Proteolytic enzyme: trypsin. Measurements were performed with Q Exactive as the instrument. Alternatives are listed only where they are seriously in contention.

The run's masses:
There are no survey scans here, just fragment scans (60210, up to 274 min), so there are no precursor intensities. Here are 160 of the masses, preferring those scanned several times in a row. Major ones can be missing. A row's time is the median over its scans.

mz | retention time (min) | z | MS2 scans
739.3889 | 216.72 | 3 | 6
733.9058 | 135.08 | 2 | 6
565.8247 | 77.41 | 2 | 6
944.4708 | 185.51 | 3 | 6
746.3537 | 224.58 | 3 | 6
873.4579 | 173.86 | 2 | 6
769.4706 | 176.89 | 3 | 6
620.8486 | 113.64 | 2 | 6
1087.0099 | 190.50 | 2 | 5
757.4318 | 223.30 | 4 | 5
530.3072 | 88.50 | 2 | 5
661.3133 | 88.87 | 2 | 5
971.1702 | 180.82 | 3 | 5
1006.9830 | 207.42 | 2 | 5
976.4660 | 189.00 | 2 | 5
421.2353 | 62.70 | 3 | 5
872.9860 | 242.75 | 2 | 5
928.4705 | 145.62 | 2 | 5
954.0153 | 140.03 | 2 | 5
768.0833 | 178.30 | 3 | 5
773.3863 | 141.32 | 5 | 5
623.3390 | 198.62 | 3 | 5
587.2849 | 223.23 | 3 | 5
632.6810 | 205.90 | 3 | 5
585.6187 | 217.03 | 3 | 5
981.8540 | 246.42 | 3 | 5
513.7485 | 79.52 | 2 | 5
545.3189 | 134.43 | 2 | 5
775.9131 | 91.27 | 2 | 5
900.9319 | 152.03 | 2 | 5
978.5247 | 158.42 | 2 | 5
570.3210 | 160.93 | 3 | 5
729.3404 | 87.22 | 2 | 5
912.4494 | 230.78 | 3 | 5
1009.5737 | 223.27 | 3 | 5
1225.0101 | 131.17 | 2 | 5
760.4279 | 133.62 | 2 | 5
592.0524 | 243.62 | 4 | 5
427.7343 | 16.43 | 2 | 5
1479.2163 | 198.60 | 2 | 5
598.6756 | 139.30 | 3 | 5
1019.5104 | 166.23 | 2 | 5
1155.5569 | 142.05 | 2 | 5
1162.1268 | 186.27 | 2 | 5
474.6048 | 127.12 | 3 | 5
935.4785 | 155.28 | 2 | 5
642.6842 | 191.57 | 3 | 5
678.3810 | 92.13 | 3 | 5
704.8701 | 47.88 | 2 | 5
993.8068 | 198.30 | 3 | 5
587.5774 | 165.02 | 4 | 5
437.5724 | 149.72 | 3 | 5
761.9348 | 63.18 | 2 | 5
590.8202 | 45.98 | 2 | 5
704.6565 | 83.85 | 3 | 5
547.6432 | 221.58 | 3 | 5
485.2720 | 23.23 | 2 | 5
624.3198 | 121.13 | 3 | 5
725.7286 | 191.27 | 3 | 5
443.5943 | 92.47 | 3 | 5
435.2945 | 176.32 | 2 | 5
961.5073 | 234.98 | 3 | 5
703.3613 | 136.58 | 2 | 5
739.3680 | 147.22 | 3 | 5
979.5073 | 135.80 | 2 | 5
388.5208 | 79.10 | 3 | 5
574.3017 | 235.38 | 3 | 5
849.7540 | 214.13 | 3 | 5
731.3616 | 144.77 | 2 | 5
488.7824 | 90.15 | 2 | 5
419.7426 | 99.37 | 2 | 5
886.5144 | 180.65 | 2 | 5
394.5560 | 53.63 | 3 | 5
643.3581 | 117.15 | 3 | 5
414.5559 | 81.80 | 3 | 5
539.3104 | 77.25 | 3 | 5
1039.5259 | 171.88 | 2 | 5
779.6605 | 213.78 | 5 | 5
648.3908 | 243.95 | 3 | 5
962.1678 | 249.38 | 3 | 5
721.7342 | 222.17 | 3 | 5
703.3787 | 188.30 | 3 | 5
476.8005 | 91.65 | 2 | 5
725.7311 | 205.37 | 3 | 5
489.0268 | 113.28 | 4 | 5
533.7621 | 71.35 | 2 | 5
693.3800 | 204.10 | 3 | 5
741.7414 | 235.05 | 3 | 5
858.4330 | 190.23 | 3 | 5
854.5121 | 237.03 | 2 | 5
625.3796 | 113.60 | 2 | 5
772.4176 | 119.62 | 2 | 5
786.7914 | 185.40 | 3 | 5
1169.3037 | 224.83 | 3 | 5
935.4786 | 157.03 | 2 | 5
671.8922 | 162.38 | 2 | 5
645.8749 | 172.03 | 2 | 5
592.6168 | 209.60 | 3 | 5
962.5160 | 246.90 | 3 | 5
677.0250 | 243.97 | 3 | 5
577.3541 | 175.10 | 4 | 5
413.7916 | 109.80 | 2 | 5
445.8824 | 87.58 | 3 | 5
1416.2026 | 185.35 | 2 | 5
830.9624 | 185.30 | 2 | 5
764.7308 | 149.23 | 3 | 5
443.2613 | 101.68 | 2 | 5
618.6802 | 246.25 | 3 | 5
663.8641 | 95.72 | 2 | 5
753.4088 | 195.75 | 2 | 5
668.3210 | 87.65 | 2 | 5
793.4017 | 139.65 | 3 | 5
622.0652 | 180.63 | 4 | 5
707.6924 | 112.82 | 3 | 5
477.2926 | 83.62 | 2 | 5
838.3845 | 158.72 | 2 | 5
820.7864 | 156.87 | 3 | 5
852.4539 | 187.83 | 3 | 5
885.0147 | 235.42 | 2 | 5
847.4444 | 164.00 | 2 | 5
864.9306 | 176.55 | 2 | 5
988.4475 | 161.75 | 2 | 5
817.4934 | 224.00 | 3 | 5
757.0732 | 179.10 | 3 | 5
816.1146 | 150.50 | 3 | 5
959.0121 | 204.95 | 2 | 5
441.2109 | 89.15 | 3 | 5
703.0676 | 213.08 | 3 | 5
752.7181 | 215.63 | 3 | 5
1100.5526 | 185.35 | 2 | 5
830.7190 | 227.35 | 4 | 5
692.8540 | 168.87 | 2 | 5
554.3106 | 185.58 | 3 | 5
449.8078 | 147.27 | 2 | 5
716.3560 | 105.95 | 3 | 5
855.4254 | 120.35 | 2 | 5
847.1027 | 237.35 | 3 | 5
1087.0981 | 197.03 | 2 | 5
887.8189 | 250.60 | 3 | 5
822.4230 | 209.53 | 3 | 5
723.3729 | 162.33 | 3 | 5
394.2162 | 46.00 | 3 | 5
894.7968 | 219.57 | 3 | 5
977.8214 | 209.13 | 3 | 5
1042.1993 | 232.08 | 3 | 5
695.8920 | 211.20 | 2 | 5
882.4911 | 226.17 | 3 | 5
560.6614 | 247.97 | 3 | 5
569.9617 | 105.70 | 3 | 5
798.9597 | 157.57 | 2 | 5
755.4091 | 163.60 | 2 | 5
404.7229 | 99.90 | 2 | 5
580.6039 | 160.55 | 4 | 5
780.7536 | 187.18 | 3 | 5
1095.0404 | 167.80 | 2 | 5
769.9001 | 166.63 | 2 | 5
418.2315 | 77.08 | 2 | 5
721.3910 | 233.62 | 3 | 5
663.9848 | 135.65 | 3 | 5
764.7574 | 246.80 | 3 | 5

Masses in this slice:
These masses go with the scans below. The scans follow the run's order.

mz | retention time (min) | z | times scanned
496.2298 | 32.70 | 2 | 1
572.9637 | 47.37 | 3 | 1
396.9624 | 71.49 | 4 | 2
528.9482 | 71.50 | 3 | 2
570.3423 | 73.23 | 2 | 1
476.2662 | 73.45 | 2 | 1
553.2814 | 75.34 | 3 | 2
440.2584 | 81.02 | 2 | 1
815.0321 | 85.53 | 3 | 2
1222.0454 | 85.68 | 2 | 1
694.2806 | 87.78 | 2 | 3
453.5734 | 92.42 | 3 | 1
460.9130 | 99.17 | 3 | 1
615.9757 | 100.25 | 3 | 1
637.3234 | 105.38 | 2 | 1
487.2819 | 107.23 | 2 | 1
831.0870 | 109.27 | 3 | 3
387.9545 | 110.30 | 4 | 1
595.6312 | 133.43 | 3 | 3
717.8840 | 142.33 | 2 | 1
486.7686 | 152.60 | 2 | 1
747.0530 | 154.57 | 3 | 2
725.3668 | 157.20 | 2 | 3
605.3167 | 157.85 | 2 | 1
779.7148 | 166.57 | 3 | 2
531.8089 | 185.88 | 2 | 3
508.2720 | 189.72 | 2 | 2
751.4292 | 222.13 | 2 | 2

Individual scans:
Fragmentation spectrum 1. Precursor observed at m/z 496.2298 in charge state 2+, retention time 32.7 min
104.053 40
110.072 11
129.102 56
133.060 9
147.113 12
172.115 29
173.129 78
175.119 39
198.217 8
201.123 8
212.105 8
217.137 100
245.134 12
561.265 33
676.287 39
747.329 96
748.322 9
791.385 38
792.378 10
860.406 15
Best hit: MLADQEER
Conf.: very likely
Interpreted peaks: 175.119 is y_1; 561.265 is y_4; 676.287 is y_5; 747.329 is y_6; 860.406 is y_7; 245.134 is b_2; 217.137 is a_2; 104.053 is imm. M

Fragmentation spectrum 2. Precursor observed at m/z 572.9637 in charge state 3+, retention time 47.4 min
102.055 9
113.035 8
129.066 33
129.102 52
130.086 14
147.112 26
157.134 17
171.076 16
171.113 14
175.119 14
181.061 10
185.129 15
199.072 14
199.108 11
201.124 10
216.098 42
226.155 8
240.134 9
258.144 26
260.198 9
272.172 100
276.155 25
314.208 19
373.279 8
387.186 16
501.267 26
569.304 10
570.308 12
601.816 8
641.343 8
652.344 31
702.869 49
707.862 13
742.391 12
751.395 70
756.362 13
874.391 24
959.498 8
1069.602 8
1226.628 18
Best hit: TNPTTSRPGVSTIEEK
Conf.: very likely
Interpreted peaks: 147.112 is y_1; 276.155 is y_2; 959.498 is y_9; 601.816 is y_11(2+); 652.344 is y_12(2+); 702.869 is y_13(2+); 751.395 is y_14(2+); 501.267 is y_14(3+); 216.098 is b_2; 129.102 is y_1-18; 130.086 is y_1-17; 258.144 is y_2-18; 387.186 is y_3-18; 742.391 is y_14-18(2+); 199.072 is b_2-17; 171.113 is PT-28 internal; 199.108 is PT internal; 102.055 is imm. E

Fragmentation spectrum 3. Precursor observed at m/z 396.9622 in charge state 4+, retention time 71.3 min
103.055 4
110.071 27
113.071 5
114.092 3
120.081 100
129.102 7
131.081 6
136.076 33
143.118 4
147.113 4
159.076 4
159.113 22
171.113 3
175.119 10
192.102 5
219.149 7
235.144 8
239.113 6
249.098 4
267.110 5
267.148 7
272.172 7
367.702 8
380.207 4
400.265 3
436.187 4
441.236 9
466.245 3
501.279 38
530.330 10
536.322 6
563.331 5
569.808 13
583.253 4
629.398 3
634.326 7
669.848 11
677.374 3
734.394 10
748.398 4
Best hit: FVAEHPRPDTFIR
Conf.: near certain
Interpreted peaks: 175.119 is y_1; 536.322 is y_4; 748.398 is y_6; 501.279 is y_8(2+); 569.808 is y_9(2+); 380.207 is y_9(3+); 634.326 is y_10(2+); 669.848 is y_11(2+); 219.149 is a_2; 143.118 is VA-28 internal; 171.113 is VA internal; 239.113 is EH-28 internal; 249.098 is EH-18 internal; 267.110 is EH internal; 110.071 is imm. H; 120.081 is imm. F

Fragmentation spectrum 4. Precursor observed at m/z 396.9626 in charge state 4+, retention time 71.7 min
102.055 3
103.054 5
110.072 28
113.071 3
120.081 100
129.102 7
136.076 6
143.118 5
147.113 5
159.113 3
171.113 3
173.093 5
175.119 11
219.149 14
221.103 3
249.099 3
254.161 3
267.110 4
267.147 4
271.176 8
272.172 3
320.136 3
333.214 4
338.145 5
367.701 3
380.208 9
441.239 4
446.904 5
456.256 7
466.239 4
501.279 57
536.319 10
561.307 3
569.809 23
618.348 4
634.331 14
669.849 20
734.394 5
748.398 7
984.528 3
The same precursor as scan 3 and at about the same time. Shared peaks include scan 3's y_1, y_4, y_6, y_8(2+), y_9(2+), y_9(3+), y_10(2+) and y_11(2+).
Best hit: FVAEHPRPDTFIR
Conf.: near certain
Interpreted peaks: 175.119 is y_1; 536.319 is y_4; 748.398 is y_6; 501.279 is y_8(2+); 569.809 is y_9(2+); 380.208 is y_9(3+); 634.331 is y_10(2+); 669.849 is y_11(2+); 446.904 is y_11(3+); 271.176 is y_2-17; 984.528 is y_8-17; 219.149 is a_2; 143.118 is VA-28 internal; 171.113 is VA internal; 249.099 is EH-18 internal; 254.161 is PR internal; 267.110 is EH internal; 320.136 is AEH-18 internal; 338.145 is AEH internal; 466.239 is PRPD internal; 102.055 is imm. E; 110.072 is imm. H; 120.081 is imm. F

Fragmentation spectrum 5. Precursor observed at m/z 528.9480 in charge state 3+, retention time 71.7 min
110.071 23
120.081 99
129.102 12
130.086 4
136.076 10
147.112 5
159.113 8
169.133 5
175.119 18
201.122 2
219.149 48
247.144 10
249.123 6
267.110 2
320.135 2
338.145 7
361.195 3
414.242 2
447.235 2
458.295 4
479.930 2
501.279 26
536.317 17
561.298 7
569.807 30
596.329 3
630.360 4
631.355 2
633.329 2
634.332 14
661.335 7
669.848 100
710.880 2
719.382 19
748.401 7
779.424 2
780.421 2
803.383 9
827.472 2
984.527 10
The same neutral mass as scan 4, in a different charge state and at about the same time. The peaks in common include that scan's y_1, y_4, y_6, y_8(2+), y_9(2+), y_10(2+) and y_11(2+).
Best hit: FVAEHPRPDTFIR
Conf.: near certain
Interpreted peaks: 175.119 is y_1; 536.317 is y_4; 748.401 is y_6; 501.279 is y_8(2+); 569.807 is y_9(2+); 634.332 is y_10(2+); 669.848 is y_11(2+); 719.382 is y_12(2+); 247.144 is b_2; 633.329 is y_5-18; 984.527 is y_8-17; 561.298 is y_9-17(2+); 661.335 is y_11-17(2+); 219.149 is a_2; 249.123 is TF internal; 267.110 is EH internal; 320.135 is AEH-18 internal; 338.145 is AEH internal; 110.071 is imm. H; 120.081 is imm. F

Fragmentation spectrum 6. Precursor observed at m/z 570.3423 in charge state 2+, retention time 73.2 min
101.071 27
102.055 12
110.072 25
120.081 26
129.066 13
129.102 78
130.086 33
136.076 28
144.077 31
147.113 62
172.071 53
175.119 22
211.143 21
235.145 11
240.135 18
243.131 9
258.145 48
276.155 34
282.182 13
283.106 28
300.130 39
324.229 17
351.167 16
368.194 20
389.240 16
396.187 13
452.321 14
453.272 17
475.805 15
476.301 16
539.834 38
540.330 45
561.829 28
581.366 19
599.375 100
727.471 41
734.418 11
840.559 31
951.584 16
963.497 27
Best hit: (carb)-QQLKPLIEK
Conf.: very likely
Interpreted peaks: 147.113 is y_1; 276.155 is y_2; 389.240 is y_3; 599.375 is y_5; 727.471 is y_6; 840.559 is y_7; 172.071 is b_1; 300.130 is b_2; 129.102 is y_1-18; 130.086 is y_1-17; 258.145 is y_2-18; 581.366 is y_5-18; 951.584 is y_8-17; 475.805 is y_8-18(2+); 476.301 is y_8-17(2+); 283.106 is b_2-17; 396.187 is b_3-17; 734.418 is b_6-17; 144.077 is a_1; 561.829 is precursor-17(2+); 211.143 is PL internal; 243.131 is IE internal; 324.229 is PLI internal; 452.321 is LKPL internal; 453.272 is PLIE internal; 101.071 is imm. Q; 102.055 is imm. E

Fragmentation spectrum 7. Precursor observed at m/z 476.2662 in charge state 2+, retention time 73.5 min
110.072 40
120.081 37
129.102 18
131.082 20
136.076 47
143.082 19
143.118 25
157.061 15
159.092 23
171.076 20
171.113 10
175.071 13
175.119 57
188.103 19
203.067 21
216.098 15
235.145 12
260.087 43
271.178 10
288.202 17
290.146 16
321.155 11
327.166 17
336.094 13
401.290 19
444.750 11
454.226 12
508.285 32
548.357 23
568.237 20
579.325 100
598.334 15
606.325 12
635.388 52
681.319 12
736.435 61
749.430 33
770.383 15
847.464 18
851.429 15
Best hit: NTTSFIIR
Conf.: near certain
Interpreted peaks: 175.119 is y_1; 288.202 is y_2; 401.290 is y_3; 548.357 is y_4; 635.388 is y_5; 736.435 is y_6; 216.098 is b_2; 271.178 is y_2-17; 188.103 is a_2; 120.081 is imm. F
Probably mixed in: SDGIAGLYR (2+, m/z 476.25): 203.067 is b_2; 260.087 is b_3; 508.285 is y_4; 579.325 is y_5; 749.430 is y_7

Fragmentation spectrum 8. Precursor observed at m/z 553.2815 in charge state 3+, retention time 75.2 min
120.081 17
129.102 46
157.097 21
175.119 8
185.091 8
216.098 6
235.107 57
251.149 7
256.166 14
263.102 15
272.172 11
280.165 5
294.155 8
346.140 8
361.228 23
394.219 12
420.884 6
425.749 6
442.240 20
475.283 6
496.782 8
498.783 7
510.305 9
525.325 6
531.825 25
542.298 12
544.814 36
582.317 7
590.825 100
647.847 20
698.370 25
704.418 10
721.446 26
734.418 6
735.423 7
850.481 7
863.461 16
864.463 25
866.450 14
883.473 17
Best hit: DFTNPSLPTEQRPR
Conf.: near certain
Interpreted peaks: 175.119 is y_1; 272.172 is y_2; 883.473 is y_7; 442.240 is y_7(2+); 498.783 is y_8(2+); 542.298 is y_9(2+); 590.825 is y_10(2+); 647.847 is y_11(2+); 698.370 is y_12(2+); 263.102 is b_2; 866.450 is y_7-17; 582.317 is y_10-17(2+); 346.140 is b_3-18; 235.107 is a_2; 157.097 is PS-28 internal; 185.091 is PS internal; 216.098 is TN internal; 120.081 is imm. F

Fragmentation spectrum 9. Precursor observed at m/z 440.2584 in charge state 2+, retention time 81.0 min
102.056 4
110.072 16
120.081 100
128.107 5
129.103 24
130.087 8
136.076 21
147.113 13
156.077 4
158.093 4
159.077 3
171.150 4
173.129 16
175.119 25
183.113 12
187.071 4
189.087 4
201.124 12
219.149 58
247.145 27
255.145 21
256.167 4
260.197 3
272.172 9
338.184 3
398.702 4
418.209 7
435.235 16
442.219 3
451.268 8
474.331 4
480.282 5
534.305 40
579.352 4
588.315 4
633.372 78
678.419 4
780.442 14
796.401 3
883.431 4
Best hit: VFVVYPR
Conf.: near certain
Interpreted peaks: 175.119 is y_1; 272.172 is y_2; 435.235 is y_3; 534.305 is y_4; 633.372 is y_5; 780.442 is y_6; 247.145 is b_2; 158.093 is y_1-17; 255.145 is y_2-17; 418.209 is y_3-17; 219.149 is a_2; 120.081 is imm. F; 136.076 is imm. Y

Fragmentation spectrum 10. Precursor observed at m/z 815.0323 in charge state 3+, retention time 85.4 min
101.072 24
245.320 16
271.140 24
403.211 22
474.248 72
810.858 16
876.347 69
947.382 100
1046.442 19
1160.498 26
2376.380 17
Best hit: AAQLEENDGGAQVNVAGDDDAPMR
Conf.: very likely
Interpreted peaks: 403.211 is y_3; 474.248 is y_4; 876.347 is y_8; 947.382 is y_9; 1046.442 is y_10; 1160.498 is y_11; 271.140 is b_3; 101.072 is imm. Q

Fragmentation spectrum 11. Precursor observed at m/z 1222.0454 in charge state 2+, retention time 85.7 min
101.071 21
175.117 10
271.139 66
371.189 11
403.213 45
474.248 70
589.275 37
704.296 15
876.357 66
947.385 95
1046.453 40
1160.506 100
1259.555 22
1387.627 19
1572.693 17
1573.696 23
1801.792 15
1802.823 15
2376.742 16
Same neutral mass as scan 10, at another charge and at about the same time. The peaks in common include scan 10's b_3, y_3, y_4, y_8, y_9, y_10 and y_11.
Best hit: AAQLEENDGGAQVNVAGDDDAPMR
Conf.: near certain
Interpreted peaks: 175.117 is y_1; 403.213 is y_3; 474.248 is y_4; 589.275 is y_5; 704.296 is y_6; 876.357 is y_8; 947.385 is y_9; 1046.453 is y_10; 1160.506 is y_11; 1259.555 is y_12; 1387.627 is y_13; 1572.693 is y_16; 1801.792 is y_18; 271.139 is b_3; 371.189 is QLE internal; 101.071 is imm. Q; 1573.696 is y_16 isotope

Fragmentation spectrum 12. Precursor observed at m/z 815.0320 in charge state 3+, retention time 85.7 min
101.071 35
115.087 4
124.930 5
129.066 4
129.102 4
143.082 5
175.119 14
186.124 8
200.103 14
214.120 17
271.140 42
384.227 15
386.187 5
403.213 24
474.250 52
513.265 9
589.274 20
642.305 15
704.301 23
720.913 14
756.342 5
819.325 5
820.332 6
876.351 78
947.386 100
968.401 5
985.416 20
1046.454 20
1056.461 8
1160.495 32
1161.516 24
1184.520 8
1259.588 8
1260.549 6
The same precursor as scan 10 and at about the same time. Recurring here: that scan's b_3, y_3, y_4, y_8, y_9, y_10 and y_11.
Best hit: AAQLEENDGGAQVNVAGDDDAPMR
Conf.: near certain
Interpreted peaks: 175.119 is y_1; 403.213 is y_3; 474.250 is y_4; 589.274 is y_5; 704.301 is y_6; 819.325 is y_7; 876.351 is y_8; 947.386 is y_9; 1046.454 is y_10; 1160.495 is y_11; 1259.588 is y_12; 143.082 is b_2; 271.140 is b_3; 384.227 is b_4; 513.265 is b_5; 642.305 is b_6; 756.342 is b_7; 985.416 is b_10; 1056.461 is b_11; 1184.520 is b_12; 386.187 is y_3-17; 968.401 is b_10-17; 115.087 is a_2; 129.066 is GA internal; 186.124 is VN-28 internal; 200.103 is AQ internal; 214.120 is VN internal; 101.071 is imm. Q

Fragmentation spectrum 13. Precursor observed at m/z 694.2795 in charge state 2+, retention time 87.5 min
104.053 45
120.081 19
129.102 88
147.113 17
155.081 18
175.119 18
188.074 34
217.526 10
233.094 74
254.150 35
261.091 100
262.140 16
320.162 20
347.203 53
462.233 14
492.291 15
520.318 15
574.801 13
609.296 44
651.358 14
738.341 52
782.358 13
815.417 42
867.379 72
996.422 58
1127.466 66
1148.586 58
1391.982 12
Best hit: MEMEEEFDATR
Conf.: near certain
Interpreted peaks: 175.119 is y_1; 347.203 is y_3; 462.233 is y_4; 609.296 is y_5; 738.341 is y_6; 867.379 is y_7; 996.422 is y_8; 1127.466 is y_9; 261.091 is b_2; 233.094 is a_2; 104.053 is imm. M; 120.081 is imm. F

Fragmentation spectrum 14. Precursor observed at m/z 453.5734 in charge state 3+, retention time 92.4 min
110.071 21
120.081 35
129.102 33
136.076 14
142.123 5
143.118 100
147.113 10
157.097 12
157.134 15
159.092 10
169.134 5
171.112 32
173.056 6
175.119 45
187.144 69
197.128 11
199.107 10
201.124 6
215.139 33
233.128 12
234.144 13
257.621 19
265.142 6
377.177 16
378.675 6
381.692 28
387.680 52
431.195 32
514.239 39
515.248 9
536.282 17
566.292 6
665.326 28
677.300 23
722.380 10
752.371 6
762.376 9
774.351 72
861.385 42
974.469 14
Best hit: GLLTLSPYHSDR
Conf.: near certain
Interpreted peaks: 175.119 is y_1; 377.177 is y_3; 514.239 is y_4; 257.621 is y_4(2+); 677.300 is y_5; 774.351 is y_6; 387.680 is y_6(2+); 861.385 is y_7; 431.195 is y_7(2+); 974.469 is y_8; 171.112 is b_2; 378.675 is y_6-18(2+); 143.118 is a_2; 187.144 is LT-28 internal; 197.128 is LT-18 internal; 201.124 is LS internal; 215.139 is LT internal; 110.071 is imm. H; 136.076 is imm. Y

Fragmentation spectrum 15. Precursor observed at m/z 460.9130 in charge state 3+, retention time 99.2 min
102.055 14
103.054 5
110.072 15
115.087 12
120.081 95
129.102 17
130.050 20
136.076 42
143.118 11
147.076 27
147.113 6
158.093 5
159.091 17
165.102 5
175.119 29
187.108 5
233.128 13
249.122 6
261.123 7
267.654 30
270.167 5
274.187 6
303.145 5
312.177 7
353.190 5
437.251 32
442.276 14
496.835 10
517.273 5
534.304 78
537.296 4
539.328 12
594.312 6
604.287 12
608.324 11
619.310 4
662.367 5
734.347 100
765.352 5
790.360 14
Best hit: YRELGDLPYVR
Conf.: near certain
Interpreted peaks: 175.119 is y_1; 274.187 is y_2; 437.251 is y_3; 534.304 is y_4; 267.654 is y_4(2+); 734.347 is b_6; 158.093 is y_1-17; 517.273 is y_4-17; 303.145 is b_2-17; 233.128 is PY-28 internal; 261.123 is PY internal; 102.055 is imm. E; 136.076 is imm. Y

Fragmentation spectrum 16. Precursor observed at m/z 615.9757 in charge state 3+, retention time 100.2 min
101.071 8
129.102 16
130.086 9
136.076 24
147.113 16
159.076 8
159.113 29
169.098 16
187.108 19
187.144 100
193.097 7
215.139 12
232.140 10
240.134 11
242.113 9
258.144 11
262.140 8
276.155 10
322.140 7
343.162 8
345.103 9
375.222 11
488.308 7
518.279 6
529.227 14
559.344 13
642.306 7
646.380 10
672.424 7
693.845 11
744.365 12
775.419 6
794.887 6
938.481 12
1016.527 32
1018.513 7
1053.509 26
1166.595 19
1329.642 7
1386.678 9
Best hit: VSATTGYIDYEKLEEK
Conf.: near certain
Interpreted peaks: 147.113 is y_1; 276.155 is y_2; 518.279 is y_4; 646.380 is y_5; 775.419 is y_6; 938.481 is y_7; 1053.509 is y_8; 1166.595 is y_9; 1386.678 is y_11; 693.845 is y_11(2+); 744.365 is y_12(2+); 794.887 is y_13(2+); 187.108 is b_2; 258.144 is b_3; 129.102 is y_1-18; 130.086 is y_1-17; 169.098 is b_2-18; 240.134 is b_3-18; 159.113 is a_2; 159.076 is SA internal; 322.140 is TGY internal; 136.076 is imm. Y
Probably mixed in: TIDNDIAIIDK (2+, m/z 615.83): 215.139 is b_2; 262.140 is y_2; 375.222 is y_3; 488.308 is y_4; 559.344 is y_5; 672.424 is y_6; 1016.527 is y_9

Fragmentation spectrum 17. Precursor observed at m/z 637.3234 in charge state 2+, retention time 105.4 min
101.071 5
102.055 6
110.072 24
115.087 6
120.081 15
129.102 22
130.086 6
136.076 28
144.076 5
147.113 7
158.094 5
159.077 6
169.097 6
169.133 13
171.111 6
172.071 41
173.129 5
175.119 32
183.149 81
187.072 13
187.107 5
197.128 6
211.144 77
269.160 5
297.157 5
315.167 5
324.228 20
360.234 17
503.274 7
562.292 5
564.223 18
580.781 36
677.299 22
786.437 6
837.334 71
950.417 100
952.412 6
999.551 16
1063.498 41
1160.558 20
Best hit: IPIIC(cam)IC(cam)NDR
Conf.: near certain
Interpreted peaks: 175.119 is y_1; 564.223 is y_4; 677.299 is y_5; 837.334 is y_6; 950.417 is y_7; 1063.498 is y_8; 1160.558 is y_9; 580.781 is y_9(2+); 211.144 is b_2; 324.228 is b_3; 158.094 is y_1-17; 183.149 is a_2

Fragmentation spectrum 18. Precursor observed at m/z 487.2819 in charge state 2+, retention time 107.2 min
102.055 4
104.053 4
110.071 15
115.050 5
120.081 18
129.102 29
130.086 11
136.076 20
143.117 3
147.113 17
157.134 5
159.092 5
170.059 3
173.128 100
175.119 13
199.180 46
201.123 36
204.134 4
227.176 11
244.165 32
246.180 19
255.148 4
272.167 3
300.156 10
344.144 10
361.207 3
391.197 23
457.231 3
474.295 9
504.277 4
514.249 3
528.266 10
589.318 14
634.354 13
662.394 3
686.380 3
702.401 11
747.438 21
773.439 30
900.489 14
Best hit: SIALDLDVK
Conf.: near certain
Interpreted peaks: 147.113 is y_1; 246.180 is y_2; 361.207 is y_3; 474.295 is y_4; 589.318 is y_5; 702.401 is y_6; 773.439 is y_7; 201.123 is b_2; 129.102 is y_1-18; 130.086 is y_1-17; 173.128 is a_2; 244.165 is a_3; 300.156 is ALD internal; 344.144 is DLD internal; 457.231 is LDLD internal

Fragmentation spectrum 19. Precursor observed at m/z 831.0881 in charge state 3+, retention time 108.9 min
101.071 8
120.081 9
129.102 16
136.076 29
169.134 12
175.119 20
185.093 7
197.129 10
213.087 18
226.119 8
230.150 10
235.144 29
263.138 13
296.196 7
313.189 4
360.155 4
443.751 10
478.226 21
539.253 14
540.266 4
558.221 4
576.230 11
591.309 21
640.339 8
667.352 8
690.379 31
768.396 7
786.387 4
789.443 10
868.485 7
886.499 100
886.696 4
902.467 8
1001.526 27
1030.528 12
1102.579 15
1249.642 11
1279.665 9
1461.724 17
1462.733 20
Best hit: VYTKPQGQQPDFTDPVVLSTDR
Conf.: near certain
Interpreted peaks: 175.119 is y_1; 478.226 is y_4; 591.309 is y_5; 690.379 is y_6; 789.443 is y_7; 886.499 is y_8; 443.751 is y_8(2+); 1001.526 is y_9; 1102.579 is y_10; 1249.642 is y_11; 1461.724 is y_13; 263.138 is b_2; 902.467 is b_8; 1030.528 is b_9; 868.485 is y_8-18; 786.387 is y_14-18(2+); 235.144 is a_2; 169.134 is PV-28 internal; 185.093 is PD-28 internal; 197.129 is PV internal; 213.087 is PD internal; 226.119 is PQ internal; 230.150 is TK internal; 296.196 is PVV internal; 360.155 is PDF internal; 576.230 is PDFTD internal; 101.071 is imm. Q; 120.081 is imm. F; 136.076 is imm. Y; 1462.733 is y_13 isotope

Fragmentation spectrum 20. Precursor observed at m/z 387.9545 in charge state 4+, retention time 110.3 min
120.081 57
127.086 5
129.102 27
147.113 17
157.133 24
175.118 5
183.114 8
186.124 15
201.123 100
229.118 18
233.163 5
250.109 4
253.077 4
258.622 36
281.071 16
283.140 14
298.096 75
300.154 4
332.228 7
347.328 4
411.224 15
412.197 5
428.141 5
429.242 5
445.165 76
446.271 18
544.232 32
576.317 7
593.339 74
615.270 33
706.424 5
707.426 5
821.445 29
Best hit: C(cam)HFVAIDIFNGKK
Conf.: near certain
Interpreted peaks: 147.113 is y_1; 332.228 is y_3; 446.271 is y_4; 593.339 is y_5; 706.424 is y_6; 821.445 is y_7; 411.224 is y_7(2+); 298.096 is b_2; 445.165 is b_3; 544.232 is b_4; 615.270 is b_5; 129.102 is y_1-18; 429.242 is y_4-17; 576.317 is y_5-17; 186.124 is GK internal; 201.123 is ID-28 internal; 229.118 is ID internal; 300.154 is AID internal; 120.081 is imm. F

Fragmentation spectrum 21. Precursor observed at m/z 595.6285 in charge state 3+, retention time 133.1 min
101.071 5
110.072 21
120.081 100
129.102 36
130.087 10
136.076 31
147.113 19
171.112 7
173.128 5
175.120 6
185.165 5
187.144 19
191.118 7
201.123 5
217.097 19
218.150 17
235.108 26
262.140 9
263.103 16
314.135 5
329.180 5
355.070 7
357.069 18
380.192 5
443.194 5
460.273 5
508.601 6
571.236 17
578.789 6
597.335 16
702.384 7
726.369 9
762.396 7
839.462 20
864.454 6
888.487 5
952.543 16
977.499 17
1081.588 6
Best hit: FDPTDQELIEHLEAK
Conf.: near certain
Interpreted peaks: 147.113 is y_1; 218.150 is y_2; 460.273 is y_4; 597.335 is y_5; 839.462 is y_7; 952.543 is y_8; 1081.588 is y_9; 263.103 is b_2; 129.102 is y_1-18; 130.087 is y_1-17; 201.123 is y_2-17; 329.180 is y_3-18; 443.194 is b_4-18; 235.108 is a_2; 314.135 is DPT internal; 380.192 is IEH internal; 571.236 is PTDQE internal; 101.071 is imm. Q; 110.072 is imm. H; 120.081 is imm. F

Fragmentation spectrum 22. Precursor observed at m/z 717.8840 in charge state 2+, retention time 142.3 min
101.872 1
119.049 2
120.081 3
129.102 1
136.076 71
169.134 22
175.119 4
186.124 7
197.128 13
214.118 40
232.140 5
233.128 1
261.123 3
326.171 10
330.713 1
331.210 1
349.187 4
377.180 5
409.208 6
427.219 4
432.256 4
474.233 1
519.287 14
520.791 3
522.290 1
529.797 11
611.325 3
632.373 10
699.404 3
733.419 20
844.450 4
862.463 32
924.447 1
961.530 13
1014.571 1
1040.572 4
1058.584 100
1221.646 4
Best hit: (carb)-GLYPVETISTVGR
Conf.: very likely
Interpreted peaks: 175.119 is y_1; 232.140 is y_2; 331.210 is y_3; 432.256 is y_4; 519.287 is y_5; 632.373 is y_6; 733.419 is y_7; 862.463 is y_8; 961.530 is y_9; 1058.584 is y_10; 529.797 is y_10(2+); 1221.646 is y_11; 611.325 is y_11(2+); 214.118 is b_2; 377.180 is b_3; 474.233 is b_4; 844.450 is y_8-18; 1040.572 is y_10-18; 520.791 is y_10-18(2+); 186.124 is a_2; 349.187 is a_3; 169.134 is PV-28 internal; 197.128 is PV internal; 233.128 is YP-28 internal; 261.123 is YP internal; 326.171 is PVE internal; 427.219 is PVET internal; 136.076 is imm. Y

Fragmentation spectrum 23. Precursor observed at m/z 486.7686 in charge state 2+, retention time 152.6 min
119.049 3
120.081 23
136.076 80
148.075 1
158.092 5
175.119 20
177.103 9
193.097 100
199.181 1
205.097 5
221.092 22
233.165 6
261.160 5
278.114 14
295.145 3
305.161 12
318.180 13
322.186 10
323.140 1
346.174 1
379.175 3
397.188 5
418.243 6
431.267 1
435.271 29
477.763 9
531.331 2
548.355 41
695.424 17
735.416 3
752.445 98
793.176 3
Best hit: GYGFILFR
Conf.: near certain
Interpreted peaks: 175.119 is y_1; 322.186 is y_2; 435.271 is y_3; 548.355 is y_4; 695.424 is y_5; 752.445 is y_6; 221.092 is b_2; 278.114 is b_3; 158.092 is y_1-17; 305.161 is y_2-17; 418.243 is y_3-17; 531.331 is y_4-17; 735.416 is y_6-17; 193.097 is a_2; 477.763 is precursor-18(2+); 177.103 is GF-28 internal; 205.097 is GF internal; 233.165 is FI-28 internal; 261.160 is FI internal; 318.180 is GFI internal; 431.267 is GFIL internal; 120.081 is imm. F; 136.076 is imm. Y

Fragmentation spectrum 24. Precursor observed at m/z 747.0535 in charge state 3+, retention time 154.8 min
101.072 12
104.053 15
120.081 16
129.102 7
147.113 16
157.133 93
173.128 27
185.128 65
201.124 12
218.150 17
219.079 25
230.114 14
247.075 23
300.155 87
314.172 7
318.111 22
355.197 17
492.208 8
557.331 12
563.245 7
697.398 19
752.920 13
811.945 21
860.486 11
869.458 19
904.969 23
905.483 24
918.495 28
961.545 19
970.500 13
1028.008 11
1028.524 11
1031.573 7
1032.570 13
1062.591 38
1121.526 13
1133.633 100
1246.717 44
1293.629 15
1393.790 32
Best hit: LADMADTQFIATTFRPEIAK
Conf.: near certain
Interpreted peaks: 147.113 is y_1; 218.150 is y_2; 557.331 is y_5; 860.486 is y_7; 961.545 is y_8; 1062.591 is y_9; 1133.633 is y_10; 1246.717 is y_11; 1393.790 is y_12; 697.398 is y_12(2+); 811.945 is y_14(2+); 869.458 is y_15(2+); 904.969 is y_16(2+); 970.500 is y_17(2+); 1028.008 is y_18(2+); 185.128 is b_2; 300.155 is b_3; 129.102 is y_1-18; 201.124 is y_2-17; 752.920 is y_13-17(2+); 157.133 is a_2; 219.079 is DM-28 internal; 230.114 is TQ internal; 247.075 is DM internal; 314.172 is EIA internal; 318.111 is ADM internal; 492.208 is DTQF internal; 101.072 is imm. Q; 104.053 is imm. M; 120.081 is imm. F

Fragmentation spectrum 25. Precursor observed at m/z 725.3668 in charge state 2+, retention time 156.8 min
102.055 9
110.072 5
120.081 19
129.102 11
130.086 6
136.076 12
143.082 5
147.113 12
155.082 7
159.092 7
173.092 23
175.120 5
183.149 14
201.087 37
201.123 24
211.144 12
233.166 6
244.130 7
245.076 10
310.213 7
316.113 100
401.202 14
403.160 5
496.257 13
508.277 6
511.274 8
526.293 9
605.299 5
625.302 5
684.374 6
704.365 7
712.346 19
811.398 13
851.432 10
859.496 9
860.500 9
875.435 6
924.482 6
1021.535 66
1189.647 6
Best hit: AEDIPLVSEWYK
Conf.: near certain
Interpreted peaks: 147.113 is y_1; 496.257 is y_3; 625.302 is y_4; 811.398 is y_6; 924.482 is y_7; 1021.535 is y_8; 511.274 is y_8(2+); 201.087 is b_2; 316.113 is b_3; 129.102 is y_1-18; 130.086 is y_1-17; 173.092 is a_2; 183.149 is IP-28 internal; 211.144 is IP internal; 245.076 is ED internal; 310.213 is PLV internal; 403.160 is SEW internal; 102.055 is imm. E; 136.076 is imm. Y; 159.092 is imm. W

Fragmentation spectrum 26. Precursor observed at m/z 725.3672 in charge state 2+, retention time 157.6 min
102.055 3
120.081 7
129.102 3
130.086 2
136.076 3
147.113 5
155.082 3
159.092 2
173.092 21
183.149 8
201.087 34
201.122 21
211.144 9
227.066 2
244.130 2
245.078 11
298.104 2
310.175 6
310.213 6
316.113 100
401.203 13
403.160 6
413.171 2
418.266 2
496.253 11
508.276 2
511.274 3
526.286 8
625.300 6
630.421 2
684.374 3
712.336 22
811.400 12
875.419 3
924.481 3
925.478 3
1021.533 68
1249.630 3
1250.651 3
The same precursor as scan 25. Recurring here: scan 25's b_3, y_1, y_3, y_4, y_6, y_7, y_8 and y_8(2+).
Best hit: AEDIPLVSEWYK
Conf.: near certain
Interpreted peaks: 147.113 is y_1; 310.175 is y_2; 496.253 is y_3; 625.300 is y_4; 712.336 is y_5; 811.400 is y_6; 924.481 is y_7; 1021.533 is y_8; 511.274 is y_8(2+); 1249.630 is y_10; 201.087 is b_2; 316.113 is b_3; 129.102 is y_1-18; 130.086 is y_1-17; 298.104 is b_3-18; 173.092 is a_2; 183.149 is IP-28 internal; 211.144 is IP internal; 227.066 is ED-18 internal; 245.078 is ED internal; 310.213 is PLV internal; 403.160 is SEW internal; 526.286 is PLVSE internal; 102.055 is imm. E; 136.076 is imm. Y; 159.092 is imm. W; 925.478 is y_7 isotope

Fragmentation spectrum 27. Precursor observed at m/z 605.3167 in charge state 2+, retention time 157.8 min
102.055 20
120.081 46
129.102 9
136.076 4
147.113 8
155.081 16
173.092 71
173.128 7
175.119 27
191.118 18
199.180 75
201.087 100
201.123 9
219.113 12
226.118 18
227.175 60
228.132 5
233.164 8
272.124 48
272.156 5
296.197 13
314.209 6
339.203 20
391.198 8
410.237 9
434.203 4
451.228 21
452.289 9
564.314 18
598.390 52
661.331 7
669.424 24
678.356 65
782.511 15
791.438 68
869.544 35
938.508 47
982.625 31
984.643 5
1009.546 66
Best hit: AEAFLNIFER
Conf.: near certain
Interpreted peaks: 175.119 is y_1; 451.228 is y_3; 564.314 is y_4; 678.356 is y_5; 791.438 is y_6; 938.508 is y_7; 1009.546 is y_8; 201.087 is b_2; 272.124 is b_3; 434.203 is y_3-17; 661.331 is y_5-17; 173.092 is a_2; 191.118 is AF-28 internal; 219.113 is AF internal; 228.132 is LN internal; 102.055 is imm. E; 120.081 is imm. F

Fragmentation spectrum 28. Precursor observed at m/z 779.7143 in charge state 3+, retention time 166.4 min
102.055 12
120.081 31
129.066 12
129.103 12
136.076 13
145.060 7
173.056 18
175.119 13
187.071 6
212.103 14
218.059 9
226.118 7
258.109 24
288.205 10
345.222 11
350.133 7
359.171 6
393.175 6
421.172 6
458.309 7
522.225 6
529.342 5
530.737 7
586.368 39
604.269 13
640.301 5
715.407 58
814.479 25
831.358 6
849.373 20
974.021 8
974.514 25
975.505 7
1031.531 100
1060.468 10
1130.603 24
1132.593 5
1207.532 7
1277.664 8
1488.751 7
Best hit: GGE(me)YADKNPNFVGC(cam)VEGALGIR
Conf.: likely
Interpreted peaks: 175.119 is y_1; 288.205 is y_2; 345.222 is y_3; 458.309 is y_4; 529.342 is y_5; 586.368 is y_6; 715.407 is y_7; 814.479 is y_8; 974.514 is y_9; 1031.531 is y_10; 1130.603 is y_11; 1277.664 is y_12; 1488.751 is y_14; 258.109 is b_3; 421.172 is b_4; 849.373 is b_8; 1060.468 is b_10; 530.737 is b_10(2+); 1207.532 is b_11; 604.269 is b_11(2+); 831.358 is b_8-18; 522.225 is b_10-17(2+); 393.175 is a_4; 129.066 is GA internal; 187.071 is AD internal; 212.103 is NP internal; 218.059 is GC(cam) internal; 350.133 is YAD internal; 359.171 is PNF internal; 102.055 is imm. E; 120.081 is imm. F; 136.076 is imm. Y

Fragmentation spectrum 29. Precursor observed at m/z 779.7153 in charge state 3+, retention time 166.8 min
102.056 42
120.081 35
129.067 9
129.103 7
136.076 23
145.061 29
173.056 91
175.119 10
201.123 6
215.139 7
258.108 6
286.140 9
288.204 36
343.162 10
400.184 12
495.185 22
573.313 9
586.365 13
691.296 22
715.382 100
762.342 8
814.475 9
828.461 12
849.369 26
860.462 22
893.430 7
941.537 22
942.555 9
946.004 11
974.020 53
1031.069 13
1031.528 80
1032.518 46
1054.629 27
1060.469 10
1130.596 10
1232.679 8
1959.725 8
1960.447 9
Best hit: GGE(me)YADKNPNFVGC(cam)VEGALGIR
Conf.: long shot
Interpreted peaks: 175.119 is y_1; 288.204 is y_2; 586.365 is y_6; 814.475 is y_8; 1031.528 is y_10; 1130.596 is y_11; 258.108 is b_3; 849.369 is b_8; 1060.469 is b_10; 286.140 is VEG internal; 102.056 is imm. E; 120.081 is imm. F; 136.076 is imm. Y

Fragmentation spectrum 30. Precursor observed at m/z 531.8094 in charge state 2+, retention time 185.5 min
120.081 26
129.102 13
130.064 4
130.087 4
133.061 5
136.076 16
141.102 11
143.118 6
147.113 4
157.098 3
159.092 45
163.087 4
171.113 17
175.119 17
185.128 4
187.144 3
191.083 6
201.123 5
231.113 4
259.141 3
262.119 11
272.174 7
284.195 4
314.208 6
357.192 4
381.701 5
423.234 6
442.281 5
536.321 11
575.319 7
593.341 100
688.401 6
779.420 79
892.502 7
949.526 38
Best hit: LGLWGLFTR
Conf.: near certain
Interpreted peaks: 175.119 is y_1; 423.234 is y_3; 536.321 is y_4; 593.341 is y_5; 779.420 is y_6; 892.502 is y_7; 949.526 is y_8; 171.113 is b_2; 284.195 is b_3; 259.141 is y_2-17; 381.701 is y_6-17(2+); 143.118 is a_2; 357.192 is GLW internal; 120.081 is imm. F; 159.092 is imm. W

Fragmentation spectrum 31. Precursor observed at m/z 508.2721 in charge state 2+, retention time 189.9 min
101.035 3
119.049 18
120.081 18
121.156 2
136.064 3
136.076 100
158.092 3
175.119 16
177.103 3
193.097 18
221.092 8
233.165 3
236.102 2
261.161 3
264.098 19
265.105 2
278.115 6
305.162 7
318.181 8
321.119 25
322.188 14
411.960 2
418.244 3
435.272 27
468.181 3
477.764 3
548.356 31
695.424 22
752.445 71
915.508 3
Relative to scan 23, this peptide measures about 43.01 Da heavier. Shared peaks include that scan's y_1, y_2, y_3, y_4, y_5 and y_6. Shifted by that mass: that scan's b_2 to 264.098, b_3 to 321.119.
Best hit: (carb)-GYGFILFR
Conf.: very likely
Interpreted peaks: 175.119 is y_1; 322.188 is y_2; 435.272 is y_3; 548.356 is y_4; 695.424 is y_5; 752.445 is y_6; 915.508 is y_7; 101.035 is b_1; 264.098 is b_2; 321.119 is b_3; 158.092 is y_1-17; 305.162 is y_2-17; 418.244 is y_3-17; 236.102 is a_2; 193.097 is YG-28 internal; 221.092 is YG internal; 233.165 is FI-28 internal; 261.161 is FI internal; 318.181 is GFI internal; 120.081 is imm. F; 136.076 is imm. Y

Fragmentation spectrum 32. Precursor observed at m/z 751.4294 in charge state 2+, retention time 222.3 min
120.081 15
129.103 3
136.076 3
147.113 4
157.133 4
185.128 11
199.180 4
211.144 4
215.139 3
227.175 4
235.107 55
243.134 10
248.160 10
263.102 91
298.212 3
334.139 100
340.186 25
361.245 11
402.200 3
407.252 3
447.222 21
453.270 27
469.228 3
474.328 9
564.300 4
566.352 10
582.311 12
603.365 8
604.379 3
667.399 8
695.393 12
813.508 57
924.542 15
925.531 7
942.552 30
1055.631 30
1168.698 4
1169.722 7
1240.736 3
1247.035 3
Best hit: DFALLEPLEIITK
Conf.: near certain
Interpreted peaks: 147.113 is y_1; 248.160 is y_2; 361.245 is y_3; 474.328 is y_4; 603.365 is y_5; 813.508 is y_7; 942.552 is y_8; 1055.631 is y_9; 263.102 is b_2; 334.139 is b_3; 447.222 is b_4; 129.103 is y_1-18; 924.542 is y_8-18; 925.531 is y_8-17; 235.107 is a_2; 157.133 is AL-28 internal; 185.128 is AL internal; 199.180 is LL-28 internal; 211.144 is PL internal; 215.139 is IT internal; 227.175 is LL internal; 243.134 is LE internal; 298.212 is ALL internal; 340.186 is LEP internal; 453.270 is LLEP internal; 469.228 is EPLE internal; 566.352 is PLEII internal; 667.399 is PLEIIT internal; 120.081 is imm. F

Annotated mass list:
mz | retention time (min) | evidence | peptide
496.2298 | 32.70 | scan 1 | MLADQEER
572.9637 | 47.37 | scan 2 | TNPTTSRPGVSTIEEK
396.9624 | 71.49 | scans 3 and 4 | FVAEHPRPDTFIR
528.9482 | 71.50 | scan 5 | FVAEHPRPDTFIR
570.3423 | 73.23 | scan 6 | (carb)-QQLKPLIEK
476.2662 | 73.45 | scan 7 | NTTSFIIR
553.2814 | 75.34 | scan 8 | DFTNPSLPTEQRPR
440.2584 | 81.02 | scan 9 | VFVVYPR
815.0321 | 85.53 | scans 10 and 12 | AAQLEENDGGAQVNVAGDDDAPMR
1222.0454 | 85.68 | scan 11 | AAQLEENDGGAQVNVAGDDDAPMR
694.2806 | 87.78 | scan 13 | MEMEEEFDATR
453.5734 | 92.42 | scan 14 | GLLTLSPYHSDR
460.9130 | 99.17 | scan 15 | YRELGDLPYVR
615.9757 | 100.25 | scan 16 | VSATTGYIDYEKLEEK
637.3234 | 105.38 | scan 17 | IPIIC(cam)IC(cam)NDR
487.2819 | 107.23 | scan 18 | SIALDLDVK
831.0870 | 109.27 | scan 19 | VYTKPQGQQPDFTDPVVLSTDR
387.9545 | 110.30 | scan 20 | C(cam)HFVAIDIFNGKK
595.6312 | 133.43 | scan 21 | FDPTDQELIEHLEAK
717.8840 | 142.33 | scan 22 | (carb)-GLYPVETISTVGR
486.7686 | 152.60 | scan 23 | GYGFILFR
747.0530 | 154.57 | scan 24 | LADMADTQFIATTFRPEIAK
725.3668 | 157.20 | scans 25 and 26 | AEDIPLVSEWYK
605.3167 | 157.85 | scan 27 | AEAFLNIFER
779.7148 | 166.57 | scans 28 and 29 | GGE(me)YADKNPNFVGC(cam)VEGALGIR (uncertain)
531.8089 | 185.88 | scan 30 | LGLWGLFTR
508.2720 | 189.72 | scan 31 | (carb)-GYGFILFR
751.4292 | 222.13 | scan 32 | DFALLEPLEIITK